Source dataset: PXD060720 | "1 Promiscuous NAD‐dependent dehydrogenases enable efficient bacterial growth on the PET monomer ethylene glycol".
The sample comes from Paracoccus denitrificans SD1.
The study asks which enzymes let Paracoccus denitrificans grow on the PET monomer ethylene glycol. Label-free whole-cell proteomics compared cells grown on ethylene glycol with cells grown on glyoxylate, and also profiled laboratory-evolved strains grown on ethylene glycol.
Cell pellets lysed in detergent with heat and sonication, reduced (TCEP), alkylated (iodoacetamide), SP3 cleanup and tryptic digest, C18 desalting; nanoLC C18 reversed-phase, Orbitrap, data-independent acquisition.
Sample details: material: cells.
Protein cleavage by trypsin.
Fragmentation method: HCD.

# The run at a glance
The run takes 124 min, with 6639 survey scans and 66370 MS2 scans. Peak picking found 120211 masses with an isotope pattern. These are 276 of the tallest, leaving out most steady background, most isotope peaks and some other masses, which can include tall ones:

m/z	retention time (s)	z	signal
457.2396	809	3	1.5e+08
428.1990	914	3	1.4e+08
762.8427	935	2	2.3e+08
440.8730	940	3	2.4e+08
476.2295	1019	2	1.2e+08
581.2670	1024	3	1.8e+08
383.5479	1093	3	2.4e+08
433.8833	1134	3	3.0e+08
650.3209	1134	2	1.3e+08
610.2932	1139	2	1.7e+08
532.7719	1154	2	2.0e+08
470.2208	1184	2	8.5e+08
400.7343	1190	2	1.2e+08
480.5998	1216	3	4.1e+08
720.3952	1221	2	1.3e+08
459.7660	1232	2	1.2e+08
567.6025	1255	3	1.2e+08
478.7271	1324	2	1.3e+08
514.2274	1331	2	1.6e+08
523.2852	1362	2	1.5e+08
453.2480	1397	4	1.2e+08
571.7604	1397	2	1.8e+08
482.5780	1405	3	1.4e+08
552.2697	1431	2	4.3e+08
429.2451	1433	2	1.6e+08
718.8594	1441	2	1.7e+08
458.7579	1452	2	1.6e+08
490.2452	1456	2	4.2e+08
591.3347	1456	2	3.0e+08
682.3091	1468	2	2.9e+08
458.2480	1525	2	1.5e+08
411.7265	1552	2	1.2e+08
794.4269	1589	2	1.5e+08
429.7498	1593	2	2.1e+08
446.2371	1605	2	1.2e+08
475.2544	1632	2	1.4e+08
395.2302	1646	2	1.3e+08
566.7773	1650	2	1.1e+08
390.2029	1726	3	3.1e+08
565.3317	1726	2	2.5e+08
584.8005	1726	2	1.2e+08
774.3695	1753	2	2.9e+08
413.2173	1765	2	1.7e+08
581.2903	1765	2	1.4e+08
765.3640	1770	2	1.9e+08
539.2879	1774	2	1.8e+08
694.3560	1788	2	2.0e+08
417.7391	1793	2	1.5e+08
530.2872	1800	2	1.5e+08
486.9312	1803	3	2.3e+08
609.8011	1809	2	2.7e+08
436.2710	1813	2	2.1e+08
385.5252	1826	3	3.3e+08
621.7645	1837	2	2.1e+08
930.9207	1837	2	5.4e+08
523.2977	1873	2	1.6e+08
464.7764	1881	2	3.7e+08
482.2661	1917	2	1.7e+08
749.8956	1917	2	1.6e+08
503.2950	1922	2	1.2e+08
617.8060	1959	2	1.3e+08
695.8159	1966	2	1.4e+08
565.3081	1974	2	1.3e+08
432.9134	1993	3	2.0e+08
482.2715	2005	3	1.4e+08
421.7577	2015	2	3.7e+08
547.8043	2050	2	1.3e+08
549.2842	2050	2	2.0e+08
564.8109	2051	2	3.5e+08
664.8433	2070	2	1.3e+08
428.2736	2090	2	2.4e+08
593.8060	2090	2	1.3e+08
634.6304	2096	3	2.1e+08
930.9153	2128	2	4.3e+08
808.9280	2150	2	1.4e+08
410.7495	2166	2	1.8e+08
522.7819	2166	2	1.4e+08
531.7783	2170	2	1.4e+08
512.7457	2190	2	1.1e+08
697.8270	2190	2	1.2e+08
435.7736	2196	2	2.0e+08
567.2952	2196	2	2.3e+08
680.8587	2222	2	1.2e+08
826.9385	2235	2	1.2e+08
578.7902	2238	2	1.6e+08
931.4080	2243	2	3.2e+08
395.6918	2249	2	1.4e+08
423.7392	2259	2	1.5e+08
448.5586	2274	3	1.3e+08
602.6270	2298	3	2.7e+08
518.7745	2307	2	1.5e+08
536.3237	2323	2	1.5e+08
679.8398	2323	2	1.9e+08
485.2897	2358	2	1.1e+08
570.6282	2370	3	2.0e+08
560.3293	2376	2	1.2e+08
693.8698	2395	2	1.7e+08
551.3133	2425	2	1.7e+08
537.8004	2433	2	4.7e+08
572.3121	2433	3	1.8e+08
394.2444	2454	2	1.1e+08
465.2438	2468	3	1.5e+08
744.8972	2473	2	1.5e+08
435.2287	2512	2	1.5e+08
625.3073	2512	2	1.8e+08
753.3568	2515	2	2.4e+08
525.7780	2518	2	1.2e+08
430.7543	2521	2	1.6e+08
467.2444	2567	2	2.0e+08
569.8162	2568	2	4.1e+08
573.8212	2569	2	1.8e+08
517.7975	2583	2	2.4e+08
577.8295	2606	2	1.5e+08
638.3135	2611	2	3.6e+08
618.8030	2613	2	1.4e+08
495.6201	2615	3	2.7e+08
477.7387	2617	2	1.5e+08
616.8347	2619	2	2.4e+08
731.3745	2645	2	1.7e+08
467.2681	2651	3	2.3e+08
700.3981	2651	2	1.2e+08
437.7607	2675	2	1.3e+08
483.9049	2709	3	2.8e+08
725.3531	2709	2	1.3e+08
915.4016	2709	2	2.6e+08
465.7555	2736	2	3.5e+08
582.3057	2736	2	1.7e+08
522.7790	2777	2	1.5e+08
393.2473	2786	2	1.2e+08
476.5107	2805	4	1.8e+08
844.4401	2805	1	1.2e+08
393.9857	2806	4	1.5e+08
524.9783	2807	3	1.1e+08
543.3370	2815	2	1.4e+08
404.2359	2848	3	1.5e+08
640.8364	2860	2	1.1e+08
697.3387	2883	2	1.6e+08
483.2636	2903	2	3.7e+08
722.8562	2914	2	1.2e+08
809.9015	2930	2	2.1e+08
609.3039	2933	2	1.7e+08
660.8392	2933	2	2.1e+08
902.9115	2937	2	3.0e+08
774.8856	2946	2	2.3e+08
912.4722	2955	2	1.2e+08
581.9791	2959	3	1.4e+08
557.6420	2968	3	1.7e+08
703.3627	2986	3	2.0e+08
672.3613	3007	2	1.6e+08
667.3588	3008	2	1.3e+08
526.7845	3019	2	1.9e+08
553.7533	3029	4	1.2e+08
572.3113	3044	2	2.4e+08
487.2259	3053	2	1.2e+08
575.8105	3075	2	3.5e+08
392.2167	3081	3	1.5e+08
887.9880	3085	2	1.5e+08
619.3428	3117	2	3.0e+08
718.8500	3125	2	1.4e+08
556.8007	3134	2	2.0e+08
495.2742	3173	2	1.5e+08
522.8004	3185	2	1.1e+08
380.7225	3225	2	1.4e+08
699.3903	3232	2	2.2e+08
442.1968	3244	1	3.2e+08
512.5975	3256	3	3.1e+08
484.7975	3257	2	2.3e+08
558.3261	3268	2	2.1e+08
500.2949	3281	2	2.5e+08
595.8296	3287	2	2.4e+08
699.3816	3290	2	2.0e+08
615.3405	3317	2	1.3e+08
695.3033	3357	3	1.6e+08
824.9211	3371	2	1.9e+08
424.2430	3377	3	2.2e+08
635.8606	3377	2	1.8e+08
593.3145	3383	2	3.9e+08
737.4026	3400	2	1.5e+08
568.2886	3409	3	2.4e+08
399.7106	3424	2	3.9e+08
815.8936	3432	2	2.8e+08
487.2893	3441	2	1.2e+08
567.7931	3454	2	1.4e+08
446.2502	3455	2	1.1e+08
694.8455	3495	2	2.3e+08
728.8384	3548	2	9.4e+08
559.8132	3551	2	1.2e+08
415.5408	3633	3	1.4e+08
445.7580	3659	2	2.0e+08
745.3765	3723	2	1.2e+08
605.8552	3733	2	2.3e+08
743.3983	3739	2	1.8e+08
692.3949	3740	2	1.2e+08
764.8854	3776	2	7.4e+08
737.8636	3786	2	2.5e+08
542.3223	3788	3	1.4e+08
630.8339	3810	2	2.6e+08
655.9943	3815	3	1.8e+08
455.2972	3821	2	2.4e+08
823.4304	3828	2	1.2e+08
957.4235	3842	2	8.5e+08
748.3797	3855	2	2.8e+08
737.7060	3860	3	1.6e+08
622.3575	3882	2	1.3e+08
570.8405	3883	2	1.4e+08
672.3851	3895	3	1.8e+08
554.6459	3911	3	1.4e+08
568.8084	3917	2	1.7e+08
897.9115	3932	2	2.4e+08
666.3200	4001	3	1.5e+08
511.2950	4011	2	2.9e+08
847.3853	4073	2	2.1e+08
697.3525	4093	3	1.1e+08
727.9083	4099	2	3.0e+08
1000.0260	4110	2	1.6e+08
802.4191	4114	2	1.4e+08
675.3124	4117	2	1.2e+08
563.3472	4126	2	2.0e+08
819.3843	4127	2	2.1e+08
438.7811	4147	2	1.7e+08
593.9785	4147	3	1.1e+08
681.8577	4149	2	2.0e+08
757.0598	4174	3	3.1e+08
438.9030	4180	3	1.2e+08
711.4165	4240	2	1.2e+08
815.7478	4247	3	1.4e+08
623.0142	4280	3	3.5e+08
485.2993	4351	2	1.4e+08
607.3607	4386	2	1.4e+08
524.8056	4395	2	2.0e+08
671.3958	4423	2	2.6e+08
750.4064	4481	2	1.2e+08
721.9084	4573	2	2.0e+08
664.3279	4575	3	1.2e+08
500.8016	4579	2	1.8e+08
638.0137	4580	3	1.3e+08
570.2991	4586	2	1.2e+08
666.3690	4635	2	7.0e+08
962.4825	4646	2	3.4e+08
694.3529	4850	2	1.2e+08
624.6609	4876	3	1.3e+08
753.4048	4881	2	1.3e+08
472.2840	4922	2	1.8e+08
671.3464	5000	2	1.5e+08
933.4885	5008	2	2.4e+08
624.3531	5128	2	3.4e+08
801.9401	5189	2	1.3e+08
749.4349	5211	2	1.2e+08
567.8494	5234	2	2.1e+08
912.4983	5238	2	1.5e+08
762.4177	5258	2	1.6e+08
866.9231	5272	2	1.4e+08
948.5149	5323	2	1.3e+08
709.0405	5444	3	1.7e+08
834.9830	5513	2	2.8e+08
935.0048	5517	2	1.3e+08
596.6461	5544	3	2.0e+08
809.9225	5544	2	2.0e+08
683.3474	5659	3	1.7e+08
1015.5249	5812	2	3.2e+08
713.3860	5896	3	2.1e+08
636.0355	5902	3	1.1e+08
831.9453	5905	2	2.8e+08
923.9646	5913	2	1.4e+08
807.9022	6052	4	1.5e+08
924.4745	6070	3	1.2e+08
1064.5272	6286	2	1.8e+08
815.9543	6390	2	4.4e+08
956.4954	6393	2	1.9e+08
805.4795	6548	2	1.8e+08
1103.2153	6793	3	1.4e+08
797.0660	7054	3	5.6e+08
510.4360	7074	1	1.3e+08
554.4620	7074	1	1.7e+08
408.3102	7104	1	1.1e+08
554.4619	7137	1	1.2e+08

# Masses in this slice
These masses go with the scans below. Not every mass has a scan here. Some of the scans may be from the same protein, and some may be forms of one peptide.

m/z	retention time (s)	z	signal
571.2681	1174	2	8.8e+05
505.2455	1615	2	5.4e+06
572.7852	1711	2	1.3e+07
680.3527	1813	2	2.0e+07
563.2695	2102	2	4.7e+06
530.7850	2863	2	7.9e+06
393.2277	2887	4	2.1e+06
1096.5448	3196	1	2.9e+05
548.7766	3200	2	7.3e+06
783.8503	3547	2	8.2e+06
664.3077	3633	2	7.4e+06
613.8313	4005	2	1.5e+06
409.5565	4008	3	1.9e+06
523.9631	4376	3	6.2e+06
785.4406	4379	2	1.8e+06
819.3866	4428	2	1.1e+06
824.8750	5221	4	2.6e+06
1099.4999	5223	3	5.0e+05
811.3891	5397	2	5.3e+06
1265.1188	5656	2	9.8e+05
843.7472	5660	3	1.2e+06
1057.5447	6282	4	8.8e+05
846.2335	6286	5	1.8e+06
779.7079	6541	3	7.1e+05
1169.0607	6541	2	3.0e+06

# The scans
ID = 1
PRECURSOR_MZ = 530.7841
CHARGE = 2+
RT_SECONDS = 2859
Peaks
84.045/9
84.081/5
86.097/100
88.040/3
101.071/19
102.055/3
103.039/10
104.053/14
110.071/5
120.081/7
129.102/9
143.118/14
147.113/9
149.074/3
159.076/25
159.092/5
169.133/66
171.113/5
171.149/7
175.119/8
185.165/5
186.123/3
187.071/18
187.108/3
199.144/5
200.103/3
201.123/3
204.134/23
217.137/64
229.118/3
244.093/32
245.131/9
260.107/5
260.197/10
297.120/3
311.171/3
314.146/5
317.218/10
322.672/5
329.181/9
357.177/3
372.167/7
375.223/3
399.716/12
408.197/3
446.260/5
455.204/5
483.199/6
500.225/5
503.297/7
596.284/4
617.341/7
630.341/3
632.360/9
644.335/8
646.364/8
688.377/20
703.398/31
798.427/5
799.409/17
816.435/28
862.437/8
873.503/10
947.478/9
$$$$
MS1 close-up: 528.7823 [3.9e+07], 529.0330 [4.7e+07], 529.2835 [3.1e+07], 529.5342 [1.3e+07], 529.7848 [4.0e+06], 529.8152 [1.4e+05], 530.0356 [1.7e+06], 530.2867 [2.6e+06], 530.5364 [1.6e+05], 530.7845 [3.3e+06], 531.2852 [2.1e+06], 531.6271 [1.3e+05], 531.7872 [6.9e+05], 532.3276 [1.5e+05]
Peptide: LMQANWIGK - 99%
Source protein: Leucine--tRNA ligase (leuS, A1B5Q5)
Peaks accounted for:
84.05 → imm Q-NH3
84.08 → imm K-NH3
86.10 → imm L/I
101.07 → imm Q
104.05 → imm M
129.10 → y1-H2O
143.12 → IG-CO internal
147.11 → y1
159.09 → imm W
171.11 → IG internal
186.12 → y2-H2O
187.11 → y2-NH3
200.10 → QA internal
204.13 → y2
217.14 → a2
245.13 → b2
260.11 → MQ internal
314.15 → QAN internal
317.22 → y3
372.17 → ANW internal
500.23 → QANW internal
503.30 → y4
617.34 → y5
688.38 → y6
799.41 → y7-NH3
816.44 → y7
947.48 → y8

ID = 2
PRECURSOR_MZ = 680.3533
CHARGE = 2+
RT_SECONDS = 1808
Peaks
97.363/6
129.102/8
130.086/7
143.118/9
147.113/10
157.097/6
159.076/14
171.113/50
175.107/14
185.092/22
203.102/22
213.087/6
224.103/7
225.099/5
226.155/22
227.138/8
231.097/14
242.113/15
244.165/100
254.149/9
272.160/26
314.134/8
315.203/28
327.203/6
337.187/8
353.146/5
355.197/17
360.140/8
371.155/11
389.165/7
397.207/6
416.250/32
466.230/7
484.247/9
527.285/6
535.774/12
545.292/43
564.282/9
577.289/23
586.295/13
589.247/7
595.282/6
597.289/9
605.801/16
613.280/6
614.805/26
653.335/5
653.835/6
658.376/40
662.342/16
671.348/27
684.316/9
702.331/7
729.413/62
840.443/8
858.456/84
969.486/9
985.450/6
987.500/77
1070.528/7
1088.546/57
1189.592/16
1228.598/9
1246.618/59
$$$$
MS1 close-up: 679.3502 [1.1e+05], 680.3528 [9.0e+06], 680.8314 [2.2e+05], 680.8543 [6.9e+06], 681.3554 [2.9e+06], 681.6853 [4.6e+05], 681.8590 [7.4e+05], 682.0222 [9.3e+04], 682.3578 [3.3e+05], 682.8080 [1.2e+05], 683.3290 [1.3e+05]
Peptide: IGTTEEAIETAPK - 99%
Source protein: Leucine--tRNA ligase (leuS, A1B5Q5)
Peaks accounted for:
129.10 → y1-H2O
130.09 → y1-NH3
143.12 → a2
147.11 → y1
159.08 → GT internal
171.11 → b2
175.11 → TT-CO internal
185.09 → TT-H2O internal
203.10 → TT internal
213.09 → TE-H2O internal
226.16 → y2-H2O
227.14 → y2-NH3
231.10 → TE internal
244.17 → y2
254.15 → b3-H2O
272.16 → b3
315.20 → y3
355.20 → b4-H2O
360.14 → TEE internal
389.17 → GTTE internal
416.25 → y4
527.29 → y5-H2O
535.77 → y10-H2O++
545.29 → y5
586.30 → y11-H2O++
613.28 → b6-H2O
614.81 → y12-H2O++
658.38 → y6
671.35 → precursor-H2O++
684.32 → b7-H2O
702.33 → b7
729.41 → y7
840.44 → y8-H2O
858.46 → y8
969.49 → y9-H2O
987.50 → y9
1070.53 → y10-H2O
1088.55 → y10
1189.59 → y11
1228.60 → y12-H2O
1246.62 → y12

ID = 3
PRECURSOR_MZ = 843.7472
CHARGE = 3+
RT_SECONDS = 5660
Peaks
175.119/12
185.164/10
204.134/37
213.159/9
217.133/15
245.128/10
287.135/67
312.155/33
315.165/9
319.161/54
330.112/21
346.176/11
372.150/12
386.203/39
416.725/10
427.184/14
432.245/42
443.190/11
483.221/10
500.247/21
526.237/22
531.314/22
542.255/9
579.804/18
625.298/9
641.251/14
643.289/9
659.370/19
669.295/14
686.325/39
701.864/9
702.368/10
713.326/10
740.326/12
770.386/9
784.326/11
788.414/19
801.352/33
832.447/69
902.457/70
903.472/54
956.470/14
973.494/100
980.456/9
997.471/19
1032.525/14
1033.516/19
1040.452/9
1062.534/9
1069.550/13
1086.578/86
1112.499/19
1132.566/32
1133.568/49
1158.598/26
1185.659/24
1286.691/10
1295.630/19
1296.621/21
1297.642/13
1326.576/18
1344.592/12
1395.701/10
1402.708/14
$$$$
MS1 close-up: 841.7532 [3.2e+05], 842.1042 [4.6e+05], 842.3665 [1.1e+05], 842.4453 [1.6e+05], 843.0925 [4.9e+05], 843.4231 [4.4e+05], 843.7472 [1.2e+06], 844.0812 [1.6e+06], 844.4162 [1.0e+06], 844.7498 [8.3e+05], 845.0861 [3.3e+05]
Peptide: SAQVNWDPVDMTVLANEQVIDGK - 99%
Source protein: Leucine--tRNA ligase (leuS, A1B5Q5)
Peaks accounted for:
185.16 → VL-CO internal
204.13 → y2
213.16 → VL internal
287.14 → b3
312.16 → DPV internal
319.16 → y3
372.15 → NEQ internal
386.20 → b4
427.18 → DPVD internal
432.25 → y4
443.19 → ANEQ internal
483.22 → b5-NH3
500.25 → b5
531.31 → y5
659.37 → y6
669.30 → b6-NH3
686.33 → b6
784.33 → b7-NH3
788.41 → y7
801.35 → b7
902.46 → y8
956.47 → y9-NH3
973.49 → y9
997.47 → b9
1069.55 → y10-NH3
1086.58 → y10
1112.50 → b10
1286.69 → y12
1326.58 → b12-H2O
1344.59 → b12
Likely interfering peptide: DFIIRDGDTVYVTEAPFVQWR (3+, m/z 843.09): y1 175.12, y6 832.45, y8 1032.53, b10 1132.57, y9 1133.57, b11 1295.63, y11 1395.70

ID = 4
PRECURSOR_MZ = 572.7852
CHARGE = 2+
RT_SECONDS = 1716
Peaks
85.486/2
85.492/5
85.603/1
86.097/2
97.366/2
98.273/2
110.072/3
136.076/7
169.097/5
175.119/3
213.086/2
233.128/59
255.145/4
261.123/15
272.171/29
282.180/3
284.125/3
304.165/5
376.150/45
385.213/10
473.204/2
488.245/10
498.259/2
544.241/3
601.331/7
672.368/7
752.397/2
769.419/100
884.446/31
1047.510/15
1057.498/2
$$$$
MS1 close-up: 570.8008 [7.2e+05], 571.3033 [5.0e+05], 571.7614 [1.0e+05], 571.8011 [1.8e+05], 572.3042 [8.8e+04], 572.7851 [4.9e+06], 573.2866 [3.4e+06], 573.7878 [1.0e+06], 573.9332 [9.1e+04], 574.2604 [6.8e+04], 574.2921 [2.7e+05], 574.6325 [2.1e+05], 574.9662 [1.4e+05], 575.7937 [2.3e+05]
Peptide: PYDPAISEPR - 99%
Source protein: Leucine--tRNA ligase (leuS, A1B5Q5)
Peaks accounted for:
86.10 → imm L/I
136.08 → imm Y
169.10 → PA internal
175.12 → y1
213.09 → DP internal
233.13 → a2
255.15 → y2-NH3
261.12 → b2
272.17 → y2
282.18 → PAI internal
284.13 → DPA internal
376.15 → b3
385.21 → y7++
473.20 → b4
488.25 → y4
498.26 → PAISE internal
544.24 → b5
601.33 → y5
672.37 → y6
752.40 → y7-NH3
769.42 → y7
884.45 → y8
1047.51 → y9

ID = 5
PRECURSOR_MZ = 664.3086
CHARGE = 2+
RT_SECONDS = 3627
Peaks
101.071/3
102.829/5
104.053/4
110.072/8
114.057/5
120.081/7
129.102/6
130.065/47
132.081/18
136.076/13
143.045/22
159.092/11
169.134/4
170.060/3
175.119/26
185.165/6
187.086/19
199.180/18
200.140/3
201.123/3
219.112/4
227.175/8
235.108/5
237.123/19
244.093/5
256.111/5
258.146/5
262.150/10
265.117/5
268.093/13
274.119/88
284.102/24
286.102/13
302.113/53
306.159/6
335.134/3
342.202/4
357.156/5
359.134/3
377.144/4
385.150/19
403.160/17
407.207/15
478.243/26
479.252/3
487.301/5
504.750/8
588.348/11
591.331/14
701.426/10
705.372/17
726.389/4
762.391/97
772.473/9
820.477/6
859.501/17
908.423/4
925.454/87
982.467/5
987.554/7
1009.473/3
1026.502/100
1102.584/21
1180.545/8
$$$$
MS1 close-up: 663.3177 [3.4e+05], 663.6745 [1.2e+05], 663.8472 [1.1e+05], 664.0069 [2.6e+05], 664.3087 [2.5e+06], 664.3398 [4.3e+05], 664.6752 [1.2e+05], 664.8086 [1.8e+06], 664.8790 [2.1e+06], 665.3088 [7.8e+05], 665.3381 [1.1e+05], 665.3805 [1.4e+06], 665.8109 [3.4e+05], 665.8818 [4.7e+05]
Peptide: DWTYGNIATMR - 99%
Source protein: Leucine--tRNA ligase (leuS, A1B5Q5)
Peaks accounted for:
104.05 → imm M
136.08 → imm Y
159.09 → imm W
175.12 → y1
237.12 → TY-CO internal
265.12 → TY internal
274.12 → a2
284.10 → b2-H2O
302.11 → b2
306.16 → y2
335.13 → YGN internal
385.15 → b3-H2O
403.16 → b3
407.21 → y3
478.24 → y4
504.75 → y9-H2O++
591.33 → y5
705.37 → y6
762.39 → y7
908.42 → y8-NH3
925.45 → y8
1009.47 → y9-NH3
1026.50 → y9
Likely interfering peptide: LLDQSALTALQR (2+, m/z 664.88): b2 227.18, b3 342.20, y4 487.30, y5 588.35, y6 701.43, y8 859.50, y9 987.55, y10 1102.58

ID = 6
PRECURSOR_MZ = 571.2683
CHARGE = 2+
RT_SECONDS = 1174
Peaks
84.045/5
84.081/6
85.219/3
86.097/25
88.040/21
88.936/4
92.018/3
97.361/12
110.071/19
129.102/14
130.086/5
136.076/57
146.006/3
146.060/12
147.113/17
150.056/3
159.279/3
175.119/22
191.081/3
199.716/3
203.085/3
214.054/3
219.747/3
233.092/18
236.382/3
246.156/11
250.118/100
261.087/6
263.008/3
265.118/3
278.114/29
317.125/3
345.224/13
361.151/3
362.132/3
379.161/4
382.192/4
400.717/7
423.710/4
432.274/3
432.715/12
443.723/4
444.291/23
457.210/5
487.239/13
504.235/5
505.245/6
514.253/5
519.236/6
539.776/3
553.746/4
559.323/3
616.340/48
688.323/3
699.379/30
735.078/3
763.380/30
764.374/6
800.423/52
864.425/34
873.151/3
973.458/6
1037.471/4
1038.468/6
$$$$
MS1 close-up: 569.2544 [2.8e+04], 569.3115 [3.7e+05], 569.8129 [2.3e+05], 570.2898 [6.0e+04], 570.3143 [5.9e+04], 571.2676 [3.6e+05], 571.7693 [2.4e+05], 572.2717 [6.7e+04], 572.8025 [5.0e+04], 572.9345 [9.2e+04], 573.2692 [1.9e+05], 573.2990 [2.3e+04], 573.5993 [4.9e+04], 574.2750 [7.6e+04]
Peptide: NYTM[Oxidation]GDVVAR - 99%
Source protein: Leucine--tRNA ligase (leuS, A1B5Q5)
Peaks accounted for:
88.04 → imm D
136.08 → imm Y
175.12 → y1
246.16 → y2
250.12 → a2
261.09 → b2-NH3
265.12 → YT internal
278.11 → b2
345.22 → y3
361.15 → b3-H2O
362.13 → b3-NH3
379.16 → b3
382.19 → y7++
400.72 → y8-CH4SO++
423.71 → y8-H2O++
432.72 → y8++
444.29 → y4
505.25 → y9-H2O++
514.25 → y9++
559.32 → y5
616.34 → y6
699.38 → y7-CH4SO
763.38 → y7
800.42 → y8-CH4SO
864.43 → y8

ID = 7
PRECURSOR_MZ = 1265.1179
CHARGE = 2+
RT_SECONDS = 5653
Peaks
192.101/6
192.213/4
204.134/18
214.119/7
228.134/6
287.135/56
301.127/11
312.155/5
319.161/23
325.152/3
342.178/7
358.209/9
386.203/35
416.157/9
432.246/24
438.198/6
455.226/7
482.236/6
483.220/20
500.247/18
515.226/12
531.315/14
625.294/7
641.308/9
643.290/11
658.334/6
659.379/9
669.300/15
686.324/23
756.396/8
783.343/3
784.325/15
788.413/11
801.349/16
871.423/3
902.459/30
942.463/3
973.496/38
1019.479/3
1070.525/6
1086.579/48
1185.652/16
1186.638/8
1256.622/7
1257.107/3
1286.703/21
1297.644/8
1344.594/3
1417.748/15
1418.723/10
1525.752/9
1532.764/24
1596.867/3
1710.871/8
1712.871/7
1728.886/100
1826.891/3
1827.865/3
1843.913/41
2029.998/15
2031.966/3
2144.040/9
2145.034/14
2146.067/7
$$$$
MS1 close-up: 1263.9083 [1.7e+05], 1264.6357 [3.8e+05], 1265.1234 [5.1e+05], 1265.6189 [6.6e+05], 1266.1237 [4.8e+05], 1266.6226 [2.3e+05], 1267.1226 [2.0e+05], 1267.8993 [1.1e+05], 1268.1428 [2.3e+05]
Same neutral mass as scan 3, at another charge and at about the same time. Recurring here: that scan's y4, y5, y6, y7, y8, y9, y10 and y12.
Peptide: SAQVNWDPVDMTVLANEQVIDGK - 99%
Source protein: Leucine--tRNA ligase (leuS, A1B5Q5)
Peaks accounted for:
204.13 → y2
214.12 → VN internal
228.13 → QV internal
287.14 → b3
301.13 → NW internal
312.16 → DPV internal
319.16 → y3
342.18 → QVN internal
358.21 → a4
386.20 → b4
416.16 → NWD internal
432.25 → y4
482.24 → b5-H2O
483.22 → b5-NH3
500.25 → b5
515.23 → VNWD internal
531.32 → y5
658.33 → a6
659.38 → y6
669.30 → b6-NH3
686.32 → b6
783.34 → b7-H2O
784.33 → b7-NH3
788.41 → y7
801.35 → b7
902.46 → y8
973.50 → y9
1086.58 → y10
1185.65 → y11
1256.62 → precursor-NH3++
1286.70 → y12
1344.59 → b12
1417.75 → y13
1532.76 → y14
1710.87 → y16-H2O
1728.89 → y16
1826.89 → y17-NH3
1843.91 → y17
2030.00 → y18
2144.04 → y19
2145.03 → y19 isotope

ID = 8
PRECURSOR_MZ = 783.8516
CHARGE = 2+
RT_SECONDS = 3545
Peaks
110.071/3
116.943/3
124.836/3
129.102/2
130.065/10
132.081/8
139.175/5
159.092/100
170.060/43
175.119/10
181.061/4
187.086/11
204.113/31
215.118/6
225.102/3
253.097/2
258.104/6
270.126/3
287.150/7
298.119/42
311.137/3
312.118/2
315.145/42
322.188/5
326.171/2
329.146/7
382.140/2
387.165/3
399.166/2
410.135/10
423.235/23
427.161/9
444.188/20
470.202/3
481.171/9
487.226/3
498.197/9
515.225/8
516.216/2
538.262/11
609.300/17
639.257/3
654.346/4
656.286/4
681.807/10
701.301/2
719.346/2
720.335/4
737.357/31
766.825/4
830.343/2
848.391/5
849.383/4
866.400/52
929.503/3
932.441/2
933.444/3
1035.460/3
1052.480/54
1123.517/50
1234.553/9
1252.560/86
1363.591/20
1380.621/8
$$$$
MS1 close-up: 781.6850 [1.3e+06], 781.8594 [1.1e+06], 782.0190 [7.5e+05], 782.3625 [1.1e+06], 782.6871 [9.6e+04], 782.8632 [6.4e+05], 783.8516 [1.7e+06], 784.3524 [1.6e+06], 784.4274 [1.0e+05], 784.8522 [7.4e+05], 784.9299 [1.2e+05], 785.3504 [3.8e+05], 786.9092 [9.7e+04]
Peptide: WQEAWEQADTFR - 99%
Source protein: Leucine--tRNA ligase (leuS, A1B5Q5)
Peaks accounted for:
159.09 → imm W
175.12 → y1
287.15 → a2
298.12 → b2-NH3
311.14 → QEA-H2O internal
315.15 → b2
322.19 → y2
329.15 → QEA internal
387.17 → EAW internal
423.24 → y3
427.16 → b3-NH3
444.19 → b3
498.20 → b4-NH3
515.23 → b4
538.26 → y4
609.30 → y5
681.81 → y11-H2O++
701.30 → b5
719.35 → y6-H2O
720.34 → y6-NH3
737.36 → y6
830.34 → b6
848.39 → y7-H2O
866.40 → y7
1035.46 → y8-NH3
1052.48 → y8
1123.52 → y9
1234.55 → y10-H2O
1252.56 → y10
1363.59 → y11-NH3
1380.62 → y11

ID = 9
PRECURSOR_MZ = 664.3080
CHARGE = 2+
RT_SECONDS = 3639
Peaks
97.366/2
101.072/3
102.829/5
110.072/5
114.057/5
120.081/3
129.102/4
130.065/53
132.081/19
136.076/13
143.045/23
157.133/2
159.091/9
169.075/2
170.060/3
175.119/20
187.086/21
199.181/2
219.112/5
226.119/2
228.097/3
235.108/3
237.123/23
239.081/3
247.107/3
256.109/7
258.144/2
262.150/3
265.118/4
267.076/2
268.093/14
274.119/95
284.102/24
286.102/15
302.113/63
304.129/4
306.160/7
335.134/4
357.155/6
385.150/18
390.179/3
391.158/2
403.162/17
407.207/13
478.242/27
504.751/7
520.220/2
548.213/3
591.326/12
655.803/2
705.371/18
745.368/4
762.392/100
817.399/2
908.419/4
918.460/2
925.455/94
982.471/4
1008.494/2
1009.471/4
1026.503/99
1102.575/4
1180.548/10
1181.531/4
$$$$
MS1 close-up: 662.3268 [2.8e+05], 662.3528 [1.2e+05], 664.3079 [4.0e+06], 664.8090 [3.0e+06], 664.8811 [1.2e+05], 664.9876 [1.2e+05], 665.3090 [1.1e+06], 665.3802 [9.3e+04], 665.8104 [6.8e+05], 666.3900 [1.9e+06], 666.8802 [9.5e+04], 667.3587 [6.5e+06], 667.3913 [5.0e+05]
The same precursor as scan 5 and at about the same time. The peaks in common include scan 5's y2, y3, y4, y5, y6, y7, y8 and y9.
Peptide: DWTYGNIATMR - 99%
Source protein: Leucine--tRNA ligase (leuS, A1B5Q5)
Peaks accounted for:
136.08 → imm Y
159.09 → imm W
175.12 → y1
237.12 → TY-CO internal
247.11 → TY-H2O internal
265.12 → TY internal
274.12 → a2
284.10 → b2-H2O
302.11 → b2
306.16 → y2
335.13 → YGN internal
385.15 → b3-H2O
390.18 → y3-NH3
403.16 → b3
407.21 → y3
478.24 → y4
504.75 → y9-H2O++
548.21 → b4-H2O
591.33 → y5
705.37 → y6
745.37 → y7-NH3
762.39 → y7
925.46 → y8
1008.49 → y9-H2O
1009.47 → y9-NH3
1026.50 → y9

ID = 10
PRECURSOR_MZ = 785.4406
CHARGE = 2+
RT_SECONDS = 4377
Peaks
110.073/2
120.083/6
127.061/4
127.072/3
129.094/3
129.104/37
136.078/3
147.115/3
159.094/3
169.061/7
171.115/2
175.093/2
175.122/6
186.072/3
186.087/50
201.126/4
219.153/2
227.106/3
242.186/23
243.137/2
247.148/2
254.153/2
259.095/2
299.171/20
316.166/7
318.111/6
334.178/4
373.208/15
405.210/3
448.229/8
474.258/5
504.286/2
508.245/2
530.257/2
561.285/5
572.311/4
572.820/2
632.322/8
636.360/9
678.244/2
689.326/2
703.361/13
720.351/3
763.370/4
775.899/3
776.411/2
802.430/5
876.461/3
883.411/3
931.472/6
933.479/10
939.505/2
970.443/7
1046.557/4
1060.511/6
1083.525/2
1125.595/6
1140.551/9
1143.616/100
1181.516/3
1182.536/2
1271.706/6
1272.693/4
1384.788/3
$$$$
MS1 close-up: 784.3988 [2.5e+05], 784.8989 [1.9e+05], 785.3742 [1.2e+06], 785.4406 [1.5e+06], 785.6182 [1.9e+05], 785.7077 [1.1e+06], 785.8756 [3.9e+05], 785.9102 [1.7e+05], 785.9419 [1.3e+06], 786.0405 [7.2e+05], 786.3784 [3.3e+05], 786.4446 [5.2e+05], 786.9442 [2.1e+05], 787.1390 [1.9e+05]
Peptide: GQLKPLGLSIDWSR - 99%
Source protein: Leucine--tRNA ligase (leuS, A1B5Q5)
Peaks accounted for:
159.09 → imm W
169.06 → b2-NH3
175.12 → y1
186.09 → b2
242.19 → LK internal
299.17 → b3
448.23 → y3
572.31 → y10++
636.36 → y11++
763.37 → y6
876.46 → y7
933.48 → y8
1046.56 → y9
1125.60 → y10-H2O
1143.62 → y10
1271.71 → y11
1384.79 → y12
Likely interfering peptide: VSFVASTEGGMDIEEVAASTPEK (3+, m/z 785.37): b3 334.18, y3 373.21, y4 474.26, y5 561.29, y6 632.32, y7 703.36, y8 802.43, y9 931.47, y10 1060.51, b12 1181.52

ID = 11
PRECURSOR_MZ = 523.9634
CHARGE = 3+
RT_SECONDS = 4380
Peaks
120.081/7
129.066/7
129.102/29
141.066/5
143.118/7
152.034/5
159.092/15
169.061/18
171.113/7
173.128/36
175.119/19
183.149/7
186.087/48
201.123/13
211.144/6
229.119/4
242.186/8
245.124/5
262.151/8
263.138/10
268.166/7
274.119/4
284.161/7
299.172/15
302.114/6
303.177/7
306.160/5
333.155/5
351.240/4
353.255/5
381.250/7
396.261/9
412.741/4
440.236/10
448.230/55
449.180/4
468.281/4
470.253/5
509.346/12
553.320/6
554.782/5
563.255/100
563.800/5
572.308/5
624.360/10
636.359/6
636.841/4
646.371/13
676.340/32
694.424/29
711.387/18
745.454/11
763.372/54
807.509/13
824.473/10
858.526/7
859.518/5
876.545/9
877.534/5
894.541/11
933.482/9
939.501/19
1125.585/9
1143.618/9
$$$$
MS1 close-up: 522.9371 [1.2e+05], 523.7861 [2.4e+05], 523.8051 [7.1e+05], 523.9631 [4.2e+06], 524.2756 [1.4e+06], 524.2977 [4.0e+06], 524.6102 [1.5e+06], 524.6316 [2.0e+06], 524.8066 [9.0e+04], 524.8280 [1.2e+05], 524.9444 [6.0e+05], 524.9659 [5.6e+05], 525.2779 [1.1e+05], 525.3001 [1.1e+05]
Same neutral mass as scan 10, in a different charge state and at about the same time. Recurring here: that scan's b3, y1, y3, y6, y8, y10, y10++ and y11++.
Peptide: GQLKPLGLSIDWSR - 99%
Source protein: Leucine--tRNA ligase (leuS, A1B5Q5)
Peaks accounted for:
143.12 → LG-CO internal
159.09 → imm W
169.06 → b2-NH3
171.11 → LG internal
173.13 → LS-CO internal
175.12 → y1
183.15 → PL-CO internal
186.09 → b2
201.12 → LS internal
211.14 → PL internal
229.12 → ID internal
242.19 → LK internal
245.12 → y2-NH3
262.15 → y2
268.17 → PLG internal
274.12 → WS internal
299.17 → b3
302.11 → DW internal
381.25 → PLGL internal
396.26 → KPLG internal
448.23 → y3
468.28 → PLGLS internal
553.32 → b11-NH3++
563.26 → y4
563.80 → y10-NH3++
572.31 → y10++
636.36 → y11++
676.34 → y5
694.42 → b7
763.37 → y6
807.51 → b8
894.54 → b9
933.48 → y8
1143.62 → y10

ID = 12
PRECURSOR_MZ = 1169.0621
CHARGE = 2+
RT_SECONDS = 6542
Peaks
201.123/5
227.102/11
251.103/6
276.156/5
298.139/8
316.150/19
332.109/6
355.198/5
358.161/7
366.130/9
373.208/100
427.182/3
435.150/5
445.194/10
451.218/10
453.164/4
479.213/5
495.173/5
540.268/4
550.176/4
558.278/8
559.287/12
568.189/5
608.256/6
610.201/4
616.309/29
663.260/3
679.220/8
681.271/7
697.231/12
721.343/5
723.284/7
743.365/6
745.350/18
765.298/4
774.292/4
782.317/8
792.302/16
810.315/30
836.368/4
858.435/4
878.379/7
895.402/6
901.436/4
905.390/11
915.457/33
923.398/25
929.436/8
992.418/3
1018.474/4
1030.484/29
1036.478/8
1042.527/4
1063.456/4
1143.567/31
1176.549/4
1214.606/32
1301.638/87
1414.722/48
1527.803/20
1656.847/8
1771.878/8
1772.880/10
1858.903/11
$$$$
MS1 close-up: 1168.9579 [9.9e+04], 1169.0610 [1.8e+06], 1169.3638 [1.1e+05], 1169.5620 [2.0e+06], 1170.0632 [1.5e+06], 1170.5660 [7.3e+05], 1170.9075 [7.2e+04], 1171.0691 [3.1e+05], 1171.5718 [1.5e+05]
Peptide: ISDYSDELLSALDGLEGWPEK - 99%
Source protein: Leucine--tRNA ligase (leuS, A1B5Q5)
Peaks accounted for:
201.12 → b2
227.10 → PE internal
251.10 → YS internal
276.16 → y2
298.14 → b3-H2O
316.15 → b3
332.11 → SDE internal
355.20 → y3-H2O
358.16 → DEL internal
366.13 → SDY internal
373.21 → y3
445.19 → SDEL internal
451.22 → a4
453.16 → SDYS internal
479.21 → b4
495.17 → YSDE internal
559.29 → y4
616.31 → y5
663.26 → b6-H2O
681.27 → b6
745.35 → y6
782.32 → a7
792.30 → b7-H2O
810.32 → b7
858.44 → y7
895.40 → a8
905.39 → b8-H2O
915.46 → y8
923.40 → b8
1018.47 → b9-H2O
1030.48 → y9
1036.48 → b9
1143.57 → y10
1176.55 → b11-H2O
1214.61 → y11
1301.64 → y12
1414.72 → y13
1527.80 → y14
1656.85 → y15
1771.88 → y16
1772.88 → y16 isotope
1858.90 → y17

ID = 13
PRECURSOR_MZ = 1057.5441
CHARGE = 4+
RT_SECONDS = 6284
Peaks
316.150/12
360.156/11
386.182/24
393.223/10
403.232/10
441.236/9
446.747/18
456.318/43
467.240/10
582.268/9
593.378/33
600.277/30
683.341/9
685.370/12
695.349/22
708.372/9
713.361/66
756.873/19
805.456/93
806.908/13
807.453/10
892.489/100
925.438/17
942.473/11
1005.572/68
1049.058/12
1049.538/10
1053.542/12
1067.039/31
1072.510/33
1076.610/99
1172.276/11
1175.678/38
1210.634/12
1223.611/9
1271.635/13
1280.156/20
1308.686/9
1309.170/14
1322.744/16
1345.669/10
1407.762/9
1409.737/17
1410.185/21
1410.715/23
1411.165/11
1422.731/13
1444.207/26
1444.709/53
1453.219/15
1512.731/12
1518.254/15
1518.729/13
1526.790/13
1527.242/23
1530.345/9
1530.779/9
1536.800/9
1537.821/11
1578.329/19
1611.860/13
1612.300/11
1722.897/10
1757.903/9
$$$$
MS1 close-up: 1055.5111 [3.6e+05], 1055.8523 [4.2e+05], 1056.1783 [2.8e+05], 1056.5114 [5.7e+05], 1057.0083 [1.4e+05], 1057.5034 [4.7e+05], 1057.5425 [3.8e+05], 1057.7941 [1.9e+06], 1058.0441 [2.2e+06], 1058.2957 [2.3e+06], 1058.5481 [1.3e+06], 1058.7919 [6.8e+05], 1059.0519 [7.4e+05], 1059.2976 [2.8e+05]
Peptide: FHTVDLPDFPTIEVYTTRPDTLMGASFVALSPDHPLVK - 99%
Source protein: Leucine--tRNA ligase (leuS, A1B5Q5)
Peaks accounted for:
316.15 → TVD internal
360.16 → PDF internal
386.18 → b3
403.23 → y7++
441.24 → PTIE internal
446.75 → y8++
456.32 → y4
467.24 → b4-H2O
582.27 → b5-H2O
593.38 → y5
600.28 → b5
683.34 → b12-H2O++
685.37 → a6
695.35 → b6-H2O
713.36 → b6
756.87 → b13++
805.46 → y7
892.49 → y8
925.44 → b8
1005.57 → y9
1067.04 → b18++
1072.51 → b9
1076.61 → y10
1172.28 → y32+++
1175.68 → y11
1223.61 → b21++
1271.64 → b22-NH3++
1308.69 → y24++
1322.74 → y12
1345.67 → b23++
1422.73 → y26++
1444.21 → b26-H2O++
1444.71 → b26-NH3++
1453.22 → b26++
1512.73 → b13
1537.82 → y15
1578.33 → y29++
1757.90 → y32++
Likely interfering peptide: HGVVSVEYAPVMELLGLSSK (2+, m/z 1058.06): b4 393.22, b7 708.37, b9 942.47, y13 1407.76, y14 1536.80, y16 1722.90

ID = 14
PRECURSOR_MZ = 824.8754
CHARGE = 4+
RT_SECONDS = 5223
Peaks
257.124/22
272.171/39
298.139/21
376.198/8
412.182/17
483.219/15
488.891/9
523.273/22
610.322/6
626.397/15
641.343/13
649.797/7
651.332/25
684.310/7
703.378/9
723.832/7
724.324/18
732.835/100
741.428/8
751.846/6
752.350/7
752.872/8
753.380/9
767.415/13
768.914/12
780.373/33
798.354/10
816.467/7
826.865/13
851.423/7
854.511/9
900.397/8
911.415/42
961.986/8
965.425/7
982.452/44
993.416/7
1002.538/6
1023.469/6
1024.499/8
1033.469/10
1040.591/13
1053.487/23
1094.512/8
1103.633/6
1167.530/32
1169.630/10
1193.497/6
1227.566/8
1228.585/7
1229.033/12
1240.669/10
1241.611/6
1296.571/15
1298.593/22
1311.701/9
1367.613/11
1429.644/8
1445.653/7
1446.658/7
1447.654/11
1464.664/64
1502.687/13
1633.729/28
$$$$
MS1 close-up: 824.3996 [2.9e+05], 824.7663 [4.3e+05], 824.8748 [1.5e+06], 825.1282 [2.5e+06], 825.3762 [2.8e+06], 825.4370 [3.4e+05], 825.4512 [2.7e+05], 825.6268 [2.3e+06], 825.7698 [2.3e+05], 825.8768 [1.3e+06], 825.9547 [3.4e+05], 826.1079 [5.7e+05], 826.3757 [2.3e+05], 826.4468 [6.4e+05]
Peptide: AQGFSVLHPMGWDAFGMPAENAAMEQGGHPR - 99%
Source protein: Leucine--tRNA ligase (leuS, A1B5Q5)
Peaks accounted for:
257.12 → b3
272.17 → y2
298.14 → PAE internal
412.18 → PAEN internal
483.22 → y9-NH3++
488.89 → y14+++
523.27 → y5
651.33 → y6
684.31 → y13++
703.38 → b7
723.83 → y14-H2O++
724.32 → y14-NH3++
732.84 → y14++
780.37 → y7
798.35 → y15++
826.87 → y16++
900.40 → y17++
911.42 → y8
982.45 → y9
1053.49 → y10
1167.53 → y11
1229.03 → y23++
1296.57 → y12
1367.61 → y13
1446.66 → y14-H2O
1447.65 → y14-H2O isotope
1464.66 → y14

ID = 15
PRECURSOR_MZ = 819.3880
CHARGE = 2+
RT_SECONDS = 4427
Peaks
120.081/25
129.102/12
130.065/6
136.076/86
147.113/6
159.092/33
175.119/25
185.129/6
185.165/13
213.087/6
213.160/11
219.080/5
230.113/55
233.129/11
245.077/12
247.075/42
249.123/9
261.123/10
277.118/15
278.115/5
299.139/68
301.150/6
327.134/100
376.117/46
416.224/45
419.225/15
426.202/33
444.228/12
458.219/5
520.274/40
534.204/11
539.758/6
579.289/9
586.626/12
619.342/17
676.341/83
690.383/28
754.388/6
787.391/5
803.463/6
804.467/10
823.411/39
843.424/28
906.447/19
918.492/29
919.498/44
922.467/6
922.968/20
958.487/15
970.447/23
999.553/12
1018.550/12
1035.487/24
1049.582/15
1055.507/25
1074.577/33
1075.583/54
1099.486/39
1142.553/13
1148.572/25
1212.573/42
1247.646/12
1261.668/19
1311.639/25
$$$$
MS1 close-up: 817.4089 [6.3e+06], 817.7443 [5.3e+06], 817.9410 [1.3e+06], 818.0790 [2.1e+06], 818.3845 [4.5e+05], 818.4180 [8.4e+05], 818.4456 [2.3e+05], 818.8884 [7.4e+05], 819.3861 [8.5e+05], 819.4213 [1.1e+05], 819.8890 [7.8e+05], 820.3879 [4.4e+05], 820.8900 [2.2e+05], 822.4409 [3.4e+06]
Peptide: YYVLEM[Oxidation]FPYPSGR - 99%
Source protein: Leucine--tRNA ligase (leuS, A1B5Q5)
Peaks accounted for:
120.08 → imm F
136.08 → imm Y
175.12 → y1
185.17 → VL-CO internal
213.16 → VL internal
233.13 → PY-CO internal
261.12 → PY internal
299.14 → a2
327.13 → b2
416.22 → y4
426.20 → b3
579.29 → y5
676.34 → y6
787.39 → precursor-CH4SO++
823.41 → y7
906.45 → y8-CH4SO
970.45 → y8
1035.49 → y9-CH4SO
1099.49 → y9
1148.57 → y10-CH4SO
1212.57 → y10
1247.65 → y11-CH4SO
1311.64 → y11
Likely interfering peptide: MDEWGVDIAVTGSQK (2+, m/z 818.39): y1 147.11, b2 247.08, b3 376.12, y4 419.23, y5 520.27, y6 619.34, y7 690.38, y8 803.46, y9 918.49, y11 1074.58

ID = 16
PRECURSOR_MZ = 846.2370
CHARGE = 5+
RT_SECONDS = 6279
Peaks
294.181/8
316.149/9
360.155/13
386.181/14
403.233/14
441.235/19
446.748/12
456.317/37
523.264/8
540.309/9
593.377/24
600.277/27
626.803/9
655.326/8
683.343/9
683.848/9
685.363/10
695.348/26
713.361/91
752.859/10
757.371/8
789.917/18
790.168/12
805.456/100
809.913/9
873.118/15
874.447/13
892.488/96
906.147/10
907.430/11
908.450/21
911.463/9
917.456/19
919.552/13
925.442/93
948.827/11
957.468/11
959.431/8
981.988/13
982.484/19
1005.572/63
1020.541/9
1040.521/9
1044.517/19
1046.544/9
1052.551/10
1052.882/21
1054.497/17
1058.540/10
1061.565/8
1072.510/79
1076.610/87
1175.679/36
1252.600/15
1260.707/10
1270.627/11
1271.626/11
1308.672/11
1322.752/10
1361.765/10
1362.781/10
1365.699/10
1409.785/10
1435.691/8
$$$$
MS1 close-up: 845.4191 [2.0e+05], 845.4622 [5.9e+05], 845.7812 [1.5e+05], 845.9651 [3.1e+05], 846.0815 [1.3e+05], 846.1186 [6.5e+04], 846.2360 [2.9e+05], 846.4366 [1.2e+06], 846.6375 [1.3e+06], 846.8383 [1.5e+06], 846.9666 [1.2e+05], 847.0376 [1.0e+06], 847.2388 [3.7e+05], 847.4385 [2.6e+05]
Same neutral mass as scan 13, at another charge and at about the same time. Recurring here: that scan's y7++, y8, y8++, y9, y10, y11, y12 and y24++.
Peptide: FHTVDLPDFPTIEVYTTRPDTLMGASFVALSPDHPLVK - 90%
Source protein: Leucine--tRNA ligase (leuS, A1B5Q5)
Peaks accounted for:
316.15 → TVD internal
360.16 → PDF internal
386.18 → b3
403.23 → y7++
441.24 → PTIE internal
446.75 → y8++
456.32 → y4
593.38 → y5
600.28 → b5
626.80 → b11-H2O++
683.34 → b12-H2O++
683.85 → b12-H2O++ isotope
685.36 → a6
695.35 → b6-H2O
713.36 → b6
805.46 → y7
892.49 → y8
907.43 → b8-H2O
925.44 → b8
948.83 → y26+++
1005.57 → y9
1044.52 → a9
1052.55 → y29+++
1052.88 → y29+++ isotope
1054.50 → b9-H2O
1072.51 → b9
1076.61 → y10
1175.68 → y11
1252.60 → b11-H2O
1271.63 → b22-NH3++
1308.67 → y24++
1322.75 → y12
1409.79 → y13

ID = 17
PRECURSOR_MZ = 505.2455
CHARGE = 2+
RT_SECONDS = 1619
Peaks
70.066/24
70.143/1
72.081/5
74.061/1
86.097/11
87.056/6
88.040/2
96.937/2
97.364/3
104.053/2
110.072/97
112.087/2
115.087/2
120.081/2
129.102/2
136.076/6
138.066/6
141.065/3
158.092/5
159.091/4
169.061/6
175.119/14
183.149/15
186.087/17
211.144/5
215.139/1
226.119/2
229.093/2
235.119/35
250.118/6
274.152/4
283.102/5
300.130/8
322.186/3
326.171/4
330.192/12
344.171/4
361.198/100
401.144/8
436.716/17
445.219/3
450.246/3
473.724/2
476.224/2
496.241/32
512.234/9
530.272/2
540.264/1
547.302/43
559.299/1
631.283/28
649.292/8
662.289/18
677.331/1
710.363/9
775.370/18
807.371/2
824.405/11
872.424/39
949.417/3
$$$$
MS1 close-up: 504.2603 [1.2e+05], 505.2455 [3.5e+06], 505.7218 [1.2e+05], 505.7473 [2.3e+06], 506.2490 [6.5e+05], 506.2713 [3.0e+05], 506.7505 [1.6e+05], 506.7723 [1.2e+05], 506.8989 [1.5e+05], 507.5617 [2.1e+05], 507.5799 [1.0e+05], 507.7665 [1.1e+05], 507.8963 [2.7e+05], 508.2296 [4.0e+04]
Peptide: HPLDADWR - 99%
Source protein: Leucine--tRNA ligase (leuS, A1B5Q5)
Peaks accounted for:
70.07 → imm P
86.10 → imm L/I
88.04 → imm D
110.07 → imm H
112.09 → imm R-NH3
158.09 → y1-NH3
159.09 → imm W
175.12 → y1
183.15 → PL-CO internal
211.14 → PL internal
235.12 → b2
326.17 → PLD internal
330.19 → b3-H2O
344.17 → y2-NH3
361.20 → y2
436.72 → y7++
445.22 → b4-H2O
476.22 → y3
496.24 → precursor-H2O++
512.23 → PLDAD internal
631.28 → b6-H2O
649.29 → b6
662.29 → y5
775.37 → y6
872.42 → y7
Likely interfering peptide: ANNYPQFR (2+, m/z 505.25): b2 186.09, b3 300.13, y2 322.19, y3 450.25, y4 547.30, y5 710.36, y6 824.41

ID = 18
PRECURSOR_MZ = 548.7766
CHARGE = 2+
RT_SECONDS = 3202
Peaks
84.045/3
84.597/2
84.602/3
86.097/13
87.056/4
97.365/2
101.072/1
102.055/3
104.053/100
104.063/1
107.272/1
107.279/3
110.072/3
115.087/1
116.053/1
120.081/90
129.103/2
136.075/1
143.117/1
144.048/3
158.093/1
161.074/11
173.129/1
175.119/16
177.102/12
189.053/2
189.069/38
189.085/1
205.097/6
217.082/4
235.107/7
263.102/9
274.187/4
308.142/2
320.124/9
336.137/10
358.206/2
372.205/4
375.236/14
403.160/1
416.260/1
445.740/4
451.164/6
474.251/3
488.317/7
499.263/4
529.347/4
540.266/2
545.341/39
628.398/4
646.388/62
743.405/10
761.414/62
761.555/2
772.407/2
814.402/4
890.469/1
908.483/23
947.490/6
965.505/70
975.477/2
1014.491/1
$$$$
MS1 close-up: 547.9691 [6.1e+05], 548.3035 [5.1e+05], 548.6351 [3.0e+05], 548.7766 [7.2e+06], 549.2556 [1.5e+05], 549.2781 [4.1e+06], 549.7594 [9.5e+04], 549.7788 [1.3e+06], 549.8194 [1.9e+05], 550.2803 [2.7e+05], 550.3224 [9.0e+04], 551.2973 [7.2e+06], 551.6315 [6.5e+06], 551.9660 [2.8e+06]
Peptide: MGFDTGLTVR - 99%
Source protein: Leucine--tRNA ligase (leuS, A1B5Q5)
Peaks accounted for:
86.10 → imm L/I
104.05 → imm M
120.08 → imm F
158.09 → y1-NH3
161.07 → a2
175.12 → y1
177.10 → GF-CO internal
189.07 → b2
189.09 → DT-CO internal
205.10 → GF internal
217.08 → DT internal
235.11 → FD-CO internal
263.10 → FD internal
274.19 → y2
308.14 → a3
320.12 → GFD internal
336.14 → b3
358.21 → y3-NH3
372.21 → y7-H2O++
375.24 → y3
445.74 → y8-H2O++
451.16 → b4
474.25 → y9-H2O++
488.32 → y4
540.27 → precursor-NH3++
545.34 → y5
646.39 → y6
743.41 → y7-H2O
761.41 → y7
890.47 → y8-H2O
908.48 → y8
947.49 → y9-H2O
965.51 → y9

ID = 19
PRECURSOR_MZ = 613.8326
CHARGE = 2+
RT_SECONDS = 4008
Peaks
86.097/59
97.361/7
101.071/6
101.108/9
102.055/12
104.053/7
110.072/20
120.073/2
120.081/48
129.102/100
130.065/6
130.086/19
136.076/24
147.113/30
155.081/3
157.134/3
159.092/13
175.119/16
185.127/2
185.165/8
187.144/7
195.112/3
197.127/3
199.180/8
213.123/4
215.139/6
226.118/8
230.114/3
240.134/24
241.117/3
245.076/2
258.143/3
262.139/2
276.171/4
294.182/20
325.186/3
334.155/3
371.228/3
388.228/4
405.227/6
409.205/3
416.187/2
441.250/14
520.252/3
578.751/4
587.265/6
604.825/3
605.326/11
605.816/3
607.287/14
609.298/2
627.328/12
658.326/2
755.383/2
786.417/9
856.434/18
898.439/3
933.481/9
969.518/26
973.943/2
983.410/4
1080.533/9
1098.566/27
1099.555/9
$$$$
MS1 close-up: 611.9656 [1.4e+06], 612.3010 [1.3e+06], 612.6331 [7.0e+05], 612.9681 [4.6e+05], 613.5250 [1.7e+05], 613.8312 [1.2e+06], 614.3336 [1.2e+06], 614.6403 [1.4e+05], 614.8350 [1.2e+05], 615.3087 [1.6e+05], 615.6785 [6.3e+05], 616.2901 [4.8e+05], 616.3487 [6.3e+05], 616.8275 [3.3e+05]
Peptide: KELTQWFFK - 99%
Source protein: Leucine--tRNA ligase (leuS, A1B5Q5)
Peaks accounted for:
86.10 → imm L/I
101.07 → imm Q
101.11 → a1
102.06 → imm E
120.08 → imm F
129.10 → y1-H2O
130.09 → y1-NH3
147.11 → y1
159.09 → imm W
187.14 → LT-CO internal
197.13 → LT-H2O internal
215.14 → LT internal
230.11 → TQ internal
240.13 → b2-H2O
241.12 → b2-NH3
258.14 → b2
276.17 → y2-H2O
294.18 → y2
334.16 → WF internal
371.23 → b3
441.25 → y3
604.83 → precursor-H2O++
605.33 → precursor-NH3++
627.33 → y4
755.38 → y5
786.42 → b6
856.43 → y6
933.48 → b7
969.52 → y7
1080.53 → b8
1098.57 → y8

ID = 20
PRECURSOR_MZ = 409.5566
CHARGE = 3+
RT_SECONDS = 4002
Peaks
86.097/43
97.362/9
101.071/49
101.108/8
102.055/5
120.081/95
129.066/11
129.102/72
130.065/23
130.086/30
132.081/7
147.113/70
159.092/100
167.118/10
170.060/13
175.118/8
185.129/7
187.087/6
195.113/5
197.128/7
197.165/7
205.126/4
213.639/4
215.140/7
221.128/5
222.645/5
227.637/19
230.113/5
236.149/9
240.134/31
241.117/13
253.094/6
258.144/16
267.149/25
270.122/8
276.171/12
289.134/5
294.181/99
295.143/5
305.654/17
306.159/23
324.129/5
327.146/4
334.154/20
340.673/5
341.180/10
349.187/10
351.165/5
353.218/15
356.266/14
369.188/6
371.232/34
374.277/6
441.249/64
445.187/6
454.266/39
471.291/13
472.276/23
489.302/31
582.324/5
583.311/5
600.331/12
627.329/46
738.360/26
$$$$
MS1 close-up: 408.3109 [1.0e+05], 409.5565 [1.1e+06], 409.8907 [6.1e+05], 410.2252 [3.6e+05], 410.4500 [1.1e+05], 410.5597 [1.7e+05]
Same neutral mass as scan 19, in a different charge state and at about the same time. Shared peaks include scan 19's b2, b3, y1, y2, y3 and y4.
Peptide: KELTQWFFK - 99%
Source protein: Leucine--tRNA ligase (leuS, A1B5Q5)
Peaks accounted for:
86.10 → imm L/I
101.07 → imm Q
101.11 → a1
102.06 → imm E
120.08 → imm F
129.10 → y1-H2O
130.09 → y1-NH3
147.11 → y1
159.09 → imm W
197.13 → LT-H2O internal
215.14 → LT internal
221.13 → y3++
227.64 → b4-H2O++
230.11 → TQ internal
240.13 → b2-H2O
241.12 → b2-NH3
258.14 → b2
267.15 → FF-CO internal
276.17 → y2-H2O
294.18 → y2
295.14 → FF internal
305.65 → y4-NH3++
306.16 → WF-CO internal
334.15 → WF internal
353.22 → b3-H2O
371.23 → b3
441.25 → y3
454.27 → b4-H2O
472.28 → b4
582.32 → b5-H2O
583.31 → b5-NH3
600.33 → b5
627.33 → y4
738.36 → y5-NH3

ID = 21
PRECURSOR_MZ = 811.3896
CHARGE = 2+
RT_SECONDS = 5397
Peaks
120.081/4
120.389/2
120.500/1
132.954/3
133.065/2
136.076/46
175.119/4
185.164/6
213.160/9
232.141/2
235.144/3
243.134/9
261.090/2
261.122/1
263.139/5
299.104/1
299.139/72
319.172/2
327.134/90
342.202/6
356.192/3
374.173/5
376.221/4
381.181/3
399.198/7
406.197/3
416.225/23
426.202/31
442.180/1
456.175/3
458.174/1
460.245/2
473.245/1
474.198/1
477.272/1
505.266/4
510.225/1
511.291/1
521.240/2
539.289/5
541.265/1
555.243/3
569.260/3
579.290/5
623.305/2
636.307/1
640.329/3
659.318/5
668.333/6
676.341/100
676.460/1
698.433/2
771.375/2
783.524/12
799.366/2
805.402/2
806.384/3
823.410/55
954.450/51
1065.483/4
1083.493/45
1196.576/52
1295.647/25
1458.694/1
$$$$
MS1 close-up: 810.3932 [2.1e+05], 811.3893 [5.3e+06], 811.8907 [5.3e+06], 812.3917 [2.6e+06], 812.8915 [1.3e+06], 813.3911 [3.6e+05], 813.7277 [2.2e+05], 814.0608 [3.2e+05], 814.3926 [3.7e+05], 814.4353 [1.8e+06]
Relative to scan 15, this peptide measures about 16.00 Da lighter. The peaks in common include scan 15's b2, b3, y1, y4, y5, y6 and y7. Shifted by that mass: that scan's y8 to 954.45, y9 to 1083.49, y10 to 1196.58, y11 to 1295.65.
Peptide: YYVLEMFPYPSGR - 99%
Source protein: Leucine--tRNA ligase (leuS, A1B5Q5)
Peaks accounted for:
120.08 → imm F
136.08 → imm Y
175.12 → y1
185.16 → VL-CO internal
213.16 → VL internal
232.14 → y2
235.14 → YV-CO internal
243.13 → LE internal
261.09 → EM internal
261.12 → PY internal
263.14 → YV internal
299.14 → a2
319.17 → y3
327.13 → b2
342.20 → VLE internal
374.17 → LEM internal
376.22 → YVL internal
399.20 → y4-NH3
416.23 → y4
426.20 → b3
473.25 → VLEM internal
505.27 → YVLE internal
511.29 → a4
521.24 → LEMF internal
539.29 → b4
579.29 → y5
640.33 → a5
659.32 → y6-NH3
668.33 → b5
676.34 → y6
771.38 → a6
799.37 → b6
805.40 → y7-H2O
806.38 → y7-NH3
823.41 → y7
954.45 → y8
1065.48 → y9-H2O
1083.49 → y9
1196.58 → y10
1295.65 → y11

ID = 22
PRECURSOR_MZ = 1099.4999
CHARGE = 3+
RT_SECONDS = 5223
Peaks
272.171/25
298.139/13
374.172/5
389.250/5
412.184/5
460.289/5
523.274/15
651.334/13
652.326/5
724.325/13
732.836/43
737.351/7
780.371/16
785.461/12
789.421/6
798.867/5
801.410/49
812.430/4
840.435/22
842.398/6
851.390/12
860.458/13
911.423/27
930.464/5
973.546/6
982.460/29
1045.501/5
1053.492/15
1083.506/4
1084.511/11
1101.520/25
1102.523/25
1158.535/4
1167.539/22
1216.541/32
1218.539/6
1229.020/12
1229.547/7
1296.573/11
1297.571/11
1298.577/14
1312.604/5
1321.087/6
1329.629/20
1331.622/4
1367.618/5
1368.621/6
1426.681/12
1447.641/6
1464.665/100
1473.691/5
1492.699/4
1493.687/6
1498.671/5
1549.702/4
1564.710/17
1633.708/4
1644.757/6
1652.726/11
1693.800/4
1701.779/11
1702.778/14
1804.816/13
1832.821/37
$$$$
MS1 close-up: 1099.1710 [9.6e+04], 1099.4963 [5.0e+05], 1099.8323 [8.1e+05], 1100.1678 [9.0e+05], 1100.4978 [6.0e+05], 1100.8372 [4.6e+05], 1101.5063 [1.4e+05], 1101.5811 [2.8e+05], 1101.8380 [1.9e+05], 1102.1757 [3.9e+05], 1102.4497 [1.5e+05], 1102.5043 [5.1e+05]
Same neutral mass as scan 14, at another charge and at about the same time. Shared peaks include scan 14's y9, y10, y11, y12, y13, y14, y14++ and y23++.
Peptide: AQGFSVLHPMGWDAFGMPAENAAMEQGGHPR - 99%
Source protein: Leucine--tRNA ligase (leuS, A1B5Q5)
Peaks accounted for:
272.17 → y2
298.14 → PAE internal
412.18 → PAEN internal
523.27 → y5
651.33 → y6
724.33 → y14-NH3++
732.84 → y14++
780.37 → y7
840.44 → b8
842.40 → b16-H2O++
851.39 → b16++
911.42 → y8
982.46 → y9
1053.49 → y10
1167.54 → y11
1229.02 → y23++
1296.57 → y12
1297.57 → y24++
1367.62 → y13
1368.62 → y13 isotope
1426.68 → b13
1447.64 → y14-NH3
1464.67 → y14
1644.76 → b15
1652.73 → y16
1701.78 → b16
1702.78 → b16 isotope
1832.82 → b17

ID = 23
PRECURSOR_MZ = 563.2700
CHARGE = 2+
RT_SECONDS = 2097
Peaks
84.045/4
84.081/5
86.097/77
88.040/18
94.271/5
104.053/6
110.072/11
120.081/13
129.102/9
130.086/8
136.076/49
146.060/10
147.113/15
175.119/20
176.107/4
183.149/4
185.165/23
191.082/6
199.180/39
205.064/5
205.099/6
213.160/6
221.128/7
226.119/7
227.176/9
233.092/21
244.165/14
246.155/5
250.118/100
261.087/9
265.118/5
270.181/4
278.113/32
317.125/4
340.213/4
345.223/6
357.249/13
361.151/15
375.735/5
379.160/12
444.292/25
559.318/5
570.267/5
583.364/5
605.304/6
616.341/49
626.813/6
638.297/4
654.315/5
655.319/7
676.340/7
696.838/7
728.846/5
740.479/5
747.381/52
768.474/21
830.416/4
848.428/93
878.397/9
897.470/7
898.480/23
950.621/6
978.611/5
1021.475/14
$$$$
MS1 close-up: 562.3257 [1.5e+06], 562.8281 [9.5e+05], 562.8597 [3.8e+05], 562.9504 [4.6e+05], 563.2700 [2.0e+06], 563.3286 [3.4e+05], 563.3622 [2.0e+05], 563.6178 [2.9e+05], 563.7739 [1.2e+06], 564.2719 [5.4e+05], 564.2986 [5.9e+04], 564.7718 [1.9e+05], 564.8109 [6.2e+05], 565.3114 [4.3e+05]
Compared with scan 6, the neutral mass is about 16.00 Da lighter. Shared peaks include that scan's b2, b3, y1, y2, y3, y4, y5 and y6. Moved by the same mass: that scan's y7 to 747.38, y8 to 848.43.
Peptide: NYTMGDVVAR - 99%
Source protein: Leucine--tRNA ligase (leuS, A1B5Q5)
Peaks accounted for:
88.04 → imm D
104.05 → imm M
136.08 → imm Y
175.12 → y1
246.16 → y2
250.12 → a2
261.09 → b2-NH3
265.12 → YT internal
270.18 → VVA internal
278.11 → b2
345.22 → y3
361.15 → b3-H2O
379.16 → b3
444.29 → y4
559.32 → y5
616.34 → y6
747.38 → y7
830.42 → y8-H2O
848.43 → y8

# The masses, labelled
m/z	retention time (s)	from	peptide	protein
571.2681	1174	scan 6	NYTM[Oxidation]GDVVAR	leuS
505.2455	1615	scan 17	HPLDADWR	leuS
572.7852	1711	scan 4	PYDPAISEPR	leuS
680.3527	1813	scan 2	IGTTEEAIETAPK	leuS
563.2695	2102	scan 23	NYTMGDVVAR	leuS
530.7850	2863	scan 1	LMQANWIGK	leuS
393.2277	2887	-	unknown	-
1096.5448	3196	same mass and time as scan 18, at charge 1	MGFDTGLTVR	leuS
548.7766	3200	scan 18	MGFDTGLTVR	leuS
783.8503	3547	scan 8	WQEAWEQADTFR	leuS
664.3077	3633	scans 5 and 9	DWTYGNIATMR	leuS
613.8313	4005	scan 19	KELTQWFFK	leuS
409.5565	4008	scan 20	KELTQWFFK	leuS
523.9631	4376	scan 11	GQLKPLGLSIDWSR	leuS
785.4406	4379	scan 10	GQLKPLGLSIDWSR	leuS
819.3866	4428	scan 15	YYVLEM[Oxidation]FPYPSGR	leuS
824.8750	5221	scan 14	AQGFSVLHPMGWDAFGMPAENAAMEQGGHPR	leuS
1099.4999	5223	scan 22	AQGFSVLHPMGWDAFGMPAENAAMEQGGHPR	leuS
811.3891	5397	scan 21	YYVLEMFPYPSGR	leuS
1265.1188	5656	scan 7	SAQVNWDPVDMTVLANEQVIDGK	leuS
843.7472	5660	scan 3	SAQVNWDPVDMTVLANEQVIDGK	leuS
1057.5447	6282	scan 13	FHTVDLPDFPTIEVYTTRPDTLMGASFVALSPDHPLVK	leuS
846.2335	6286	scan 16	FHTVDLPDFPTIEVYTTRPDTLMGASFVALSPDHPLVK	leuS
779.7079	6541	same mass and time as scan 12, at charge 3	ISDYSDELLSALDGLEGWPEK	leuS
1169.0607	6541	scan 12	ISDYSDELLSALDGLEGWPEK	leuS

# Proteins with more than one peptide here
- Scans 1, 2, 3, 4, 5, 6, 7, 8, 9, 10, 11, 12, 13, 14, 15, 16, 17, 18, 19, 20, 21, 22 and 23: 15 peptides of Leucine--tRNA ligase (leuS, A1B5Q5). These scans cover residues 2-23, 32-44, 52-61, 65-120, 150-172, 183-212, 215-223, 231-268 and 287-317 of its 844 residues.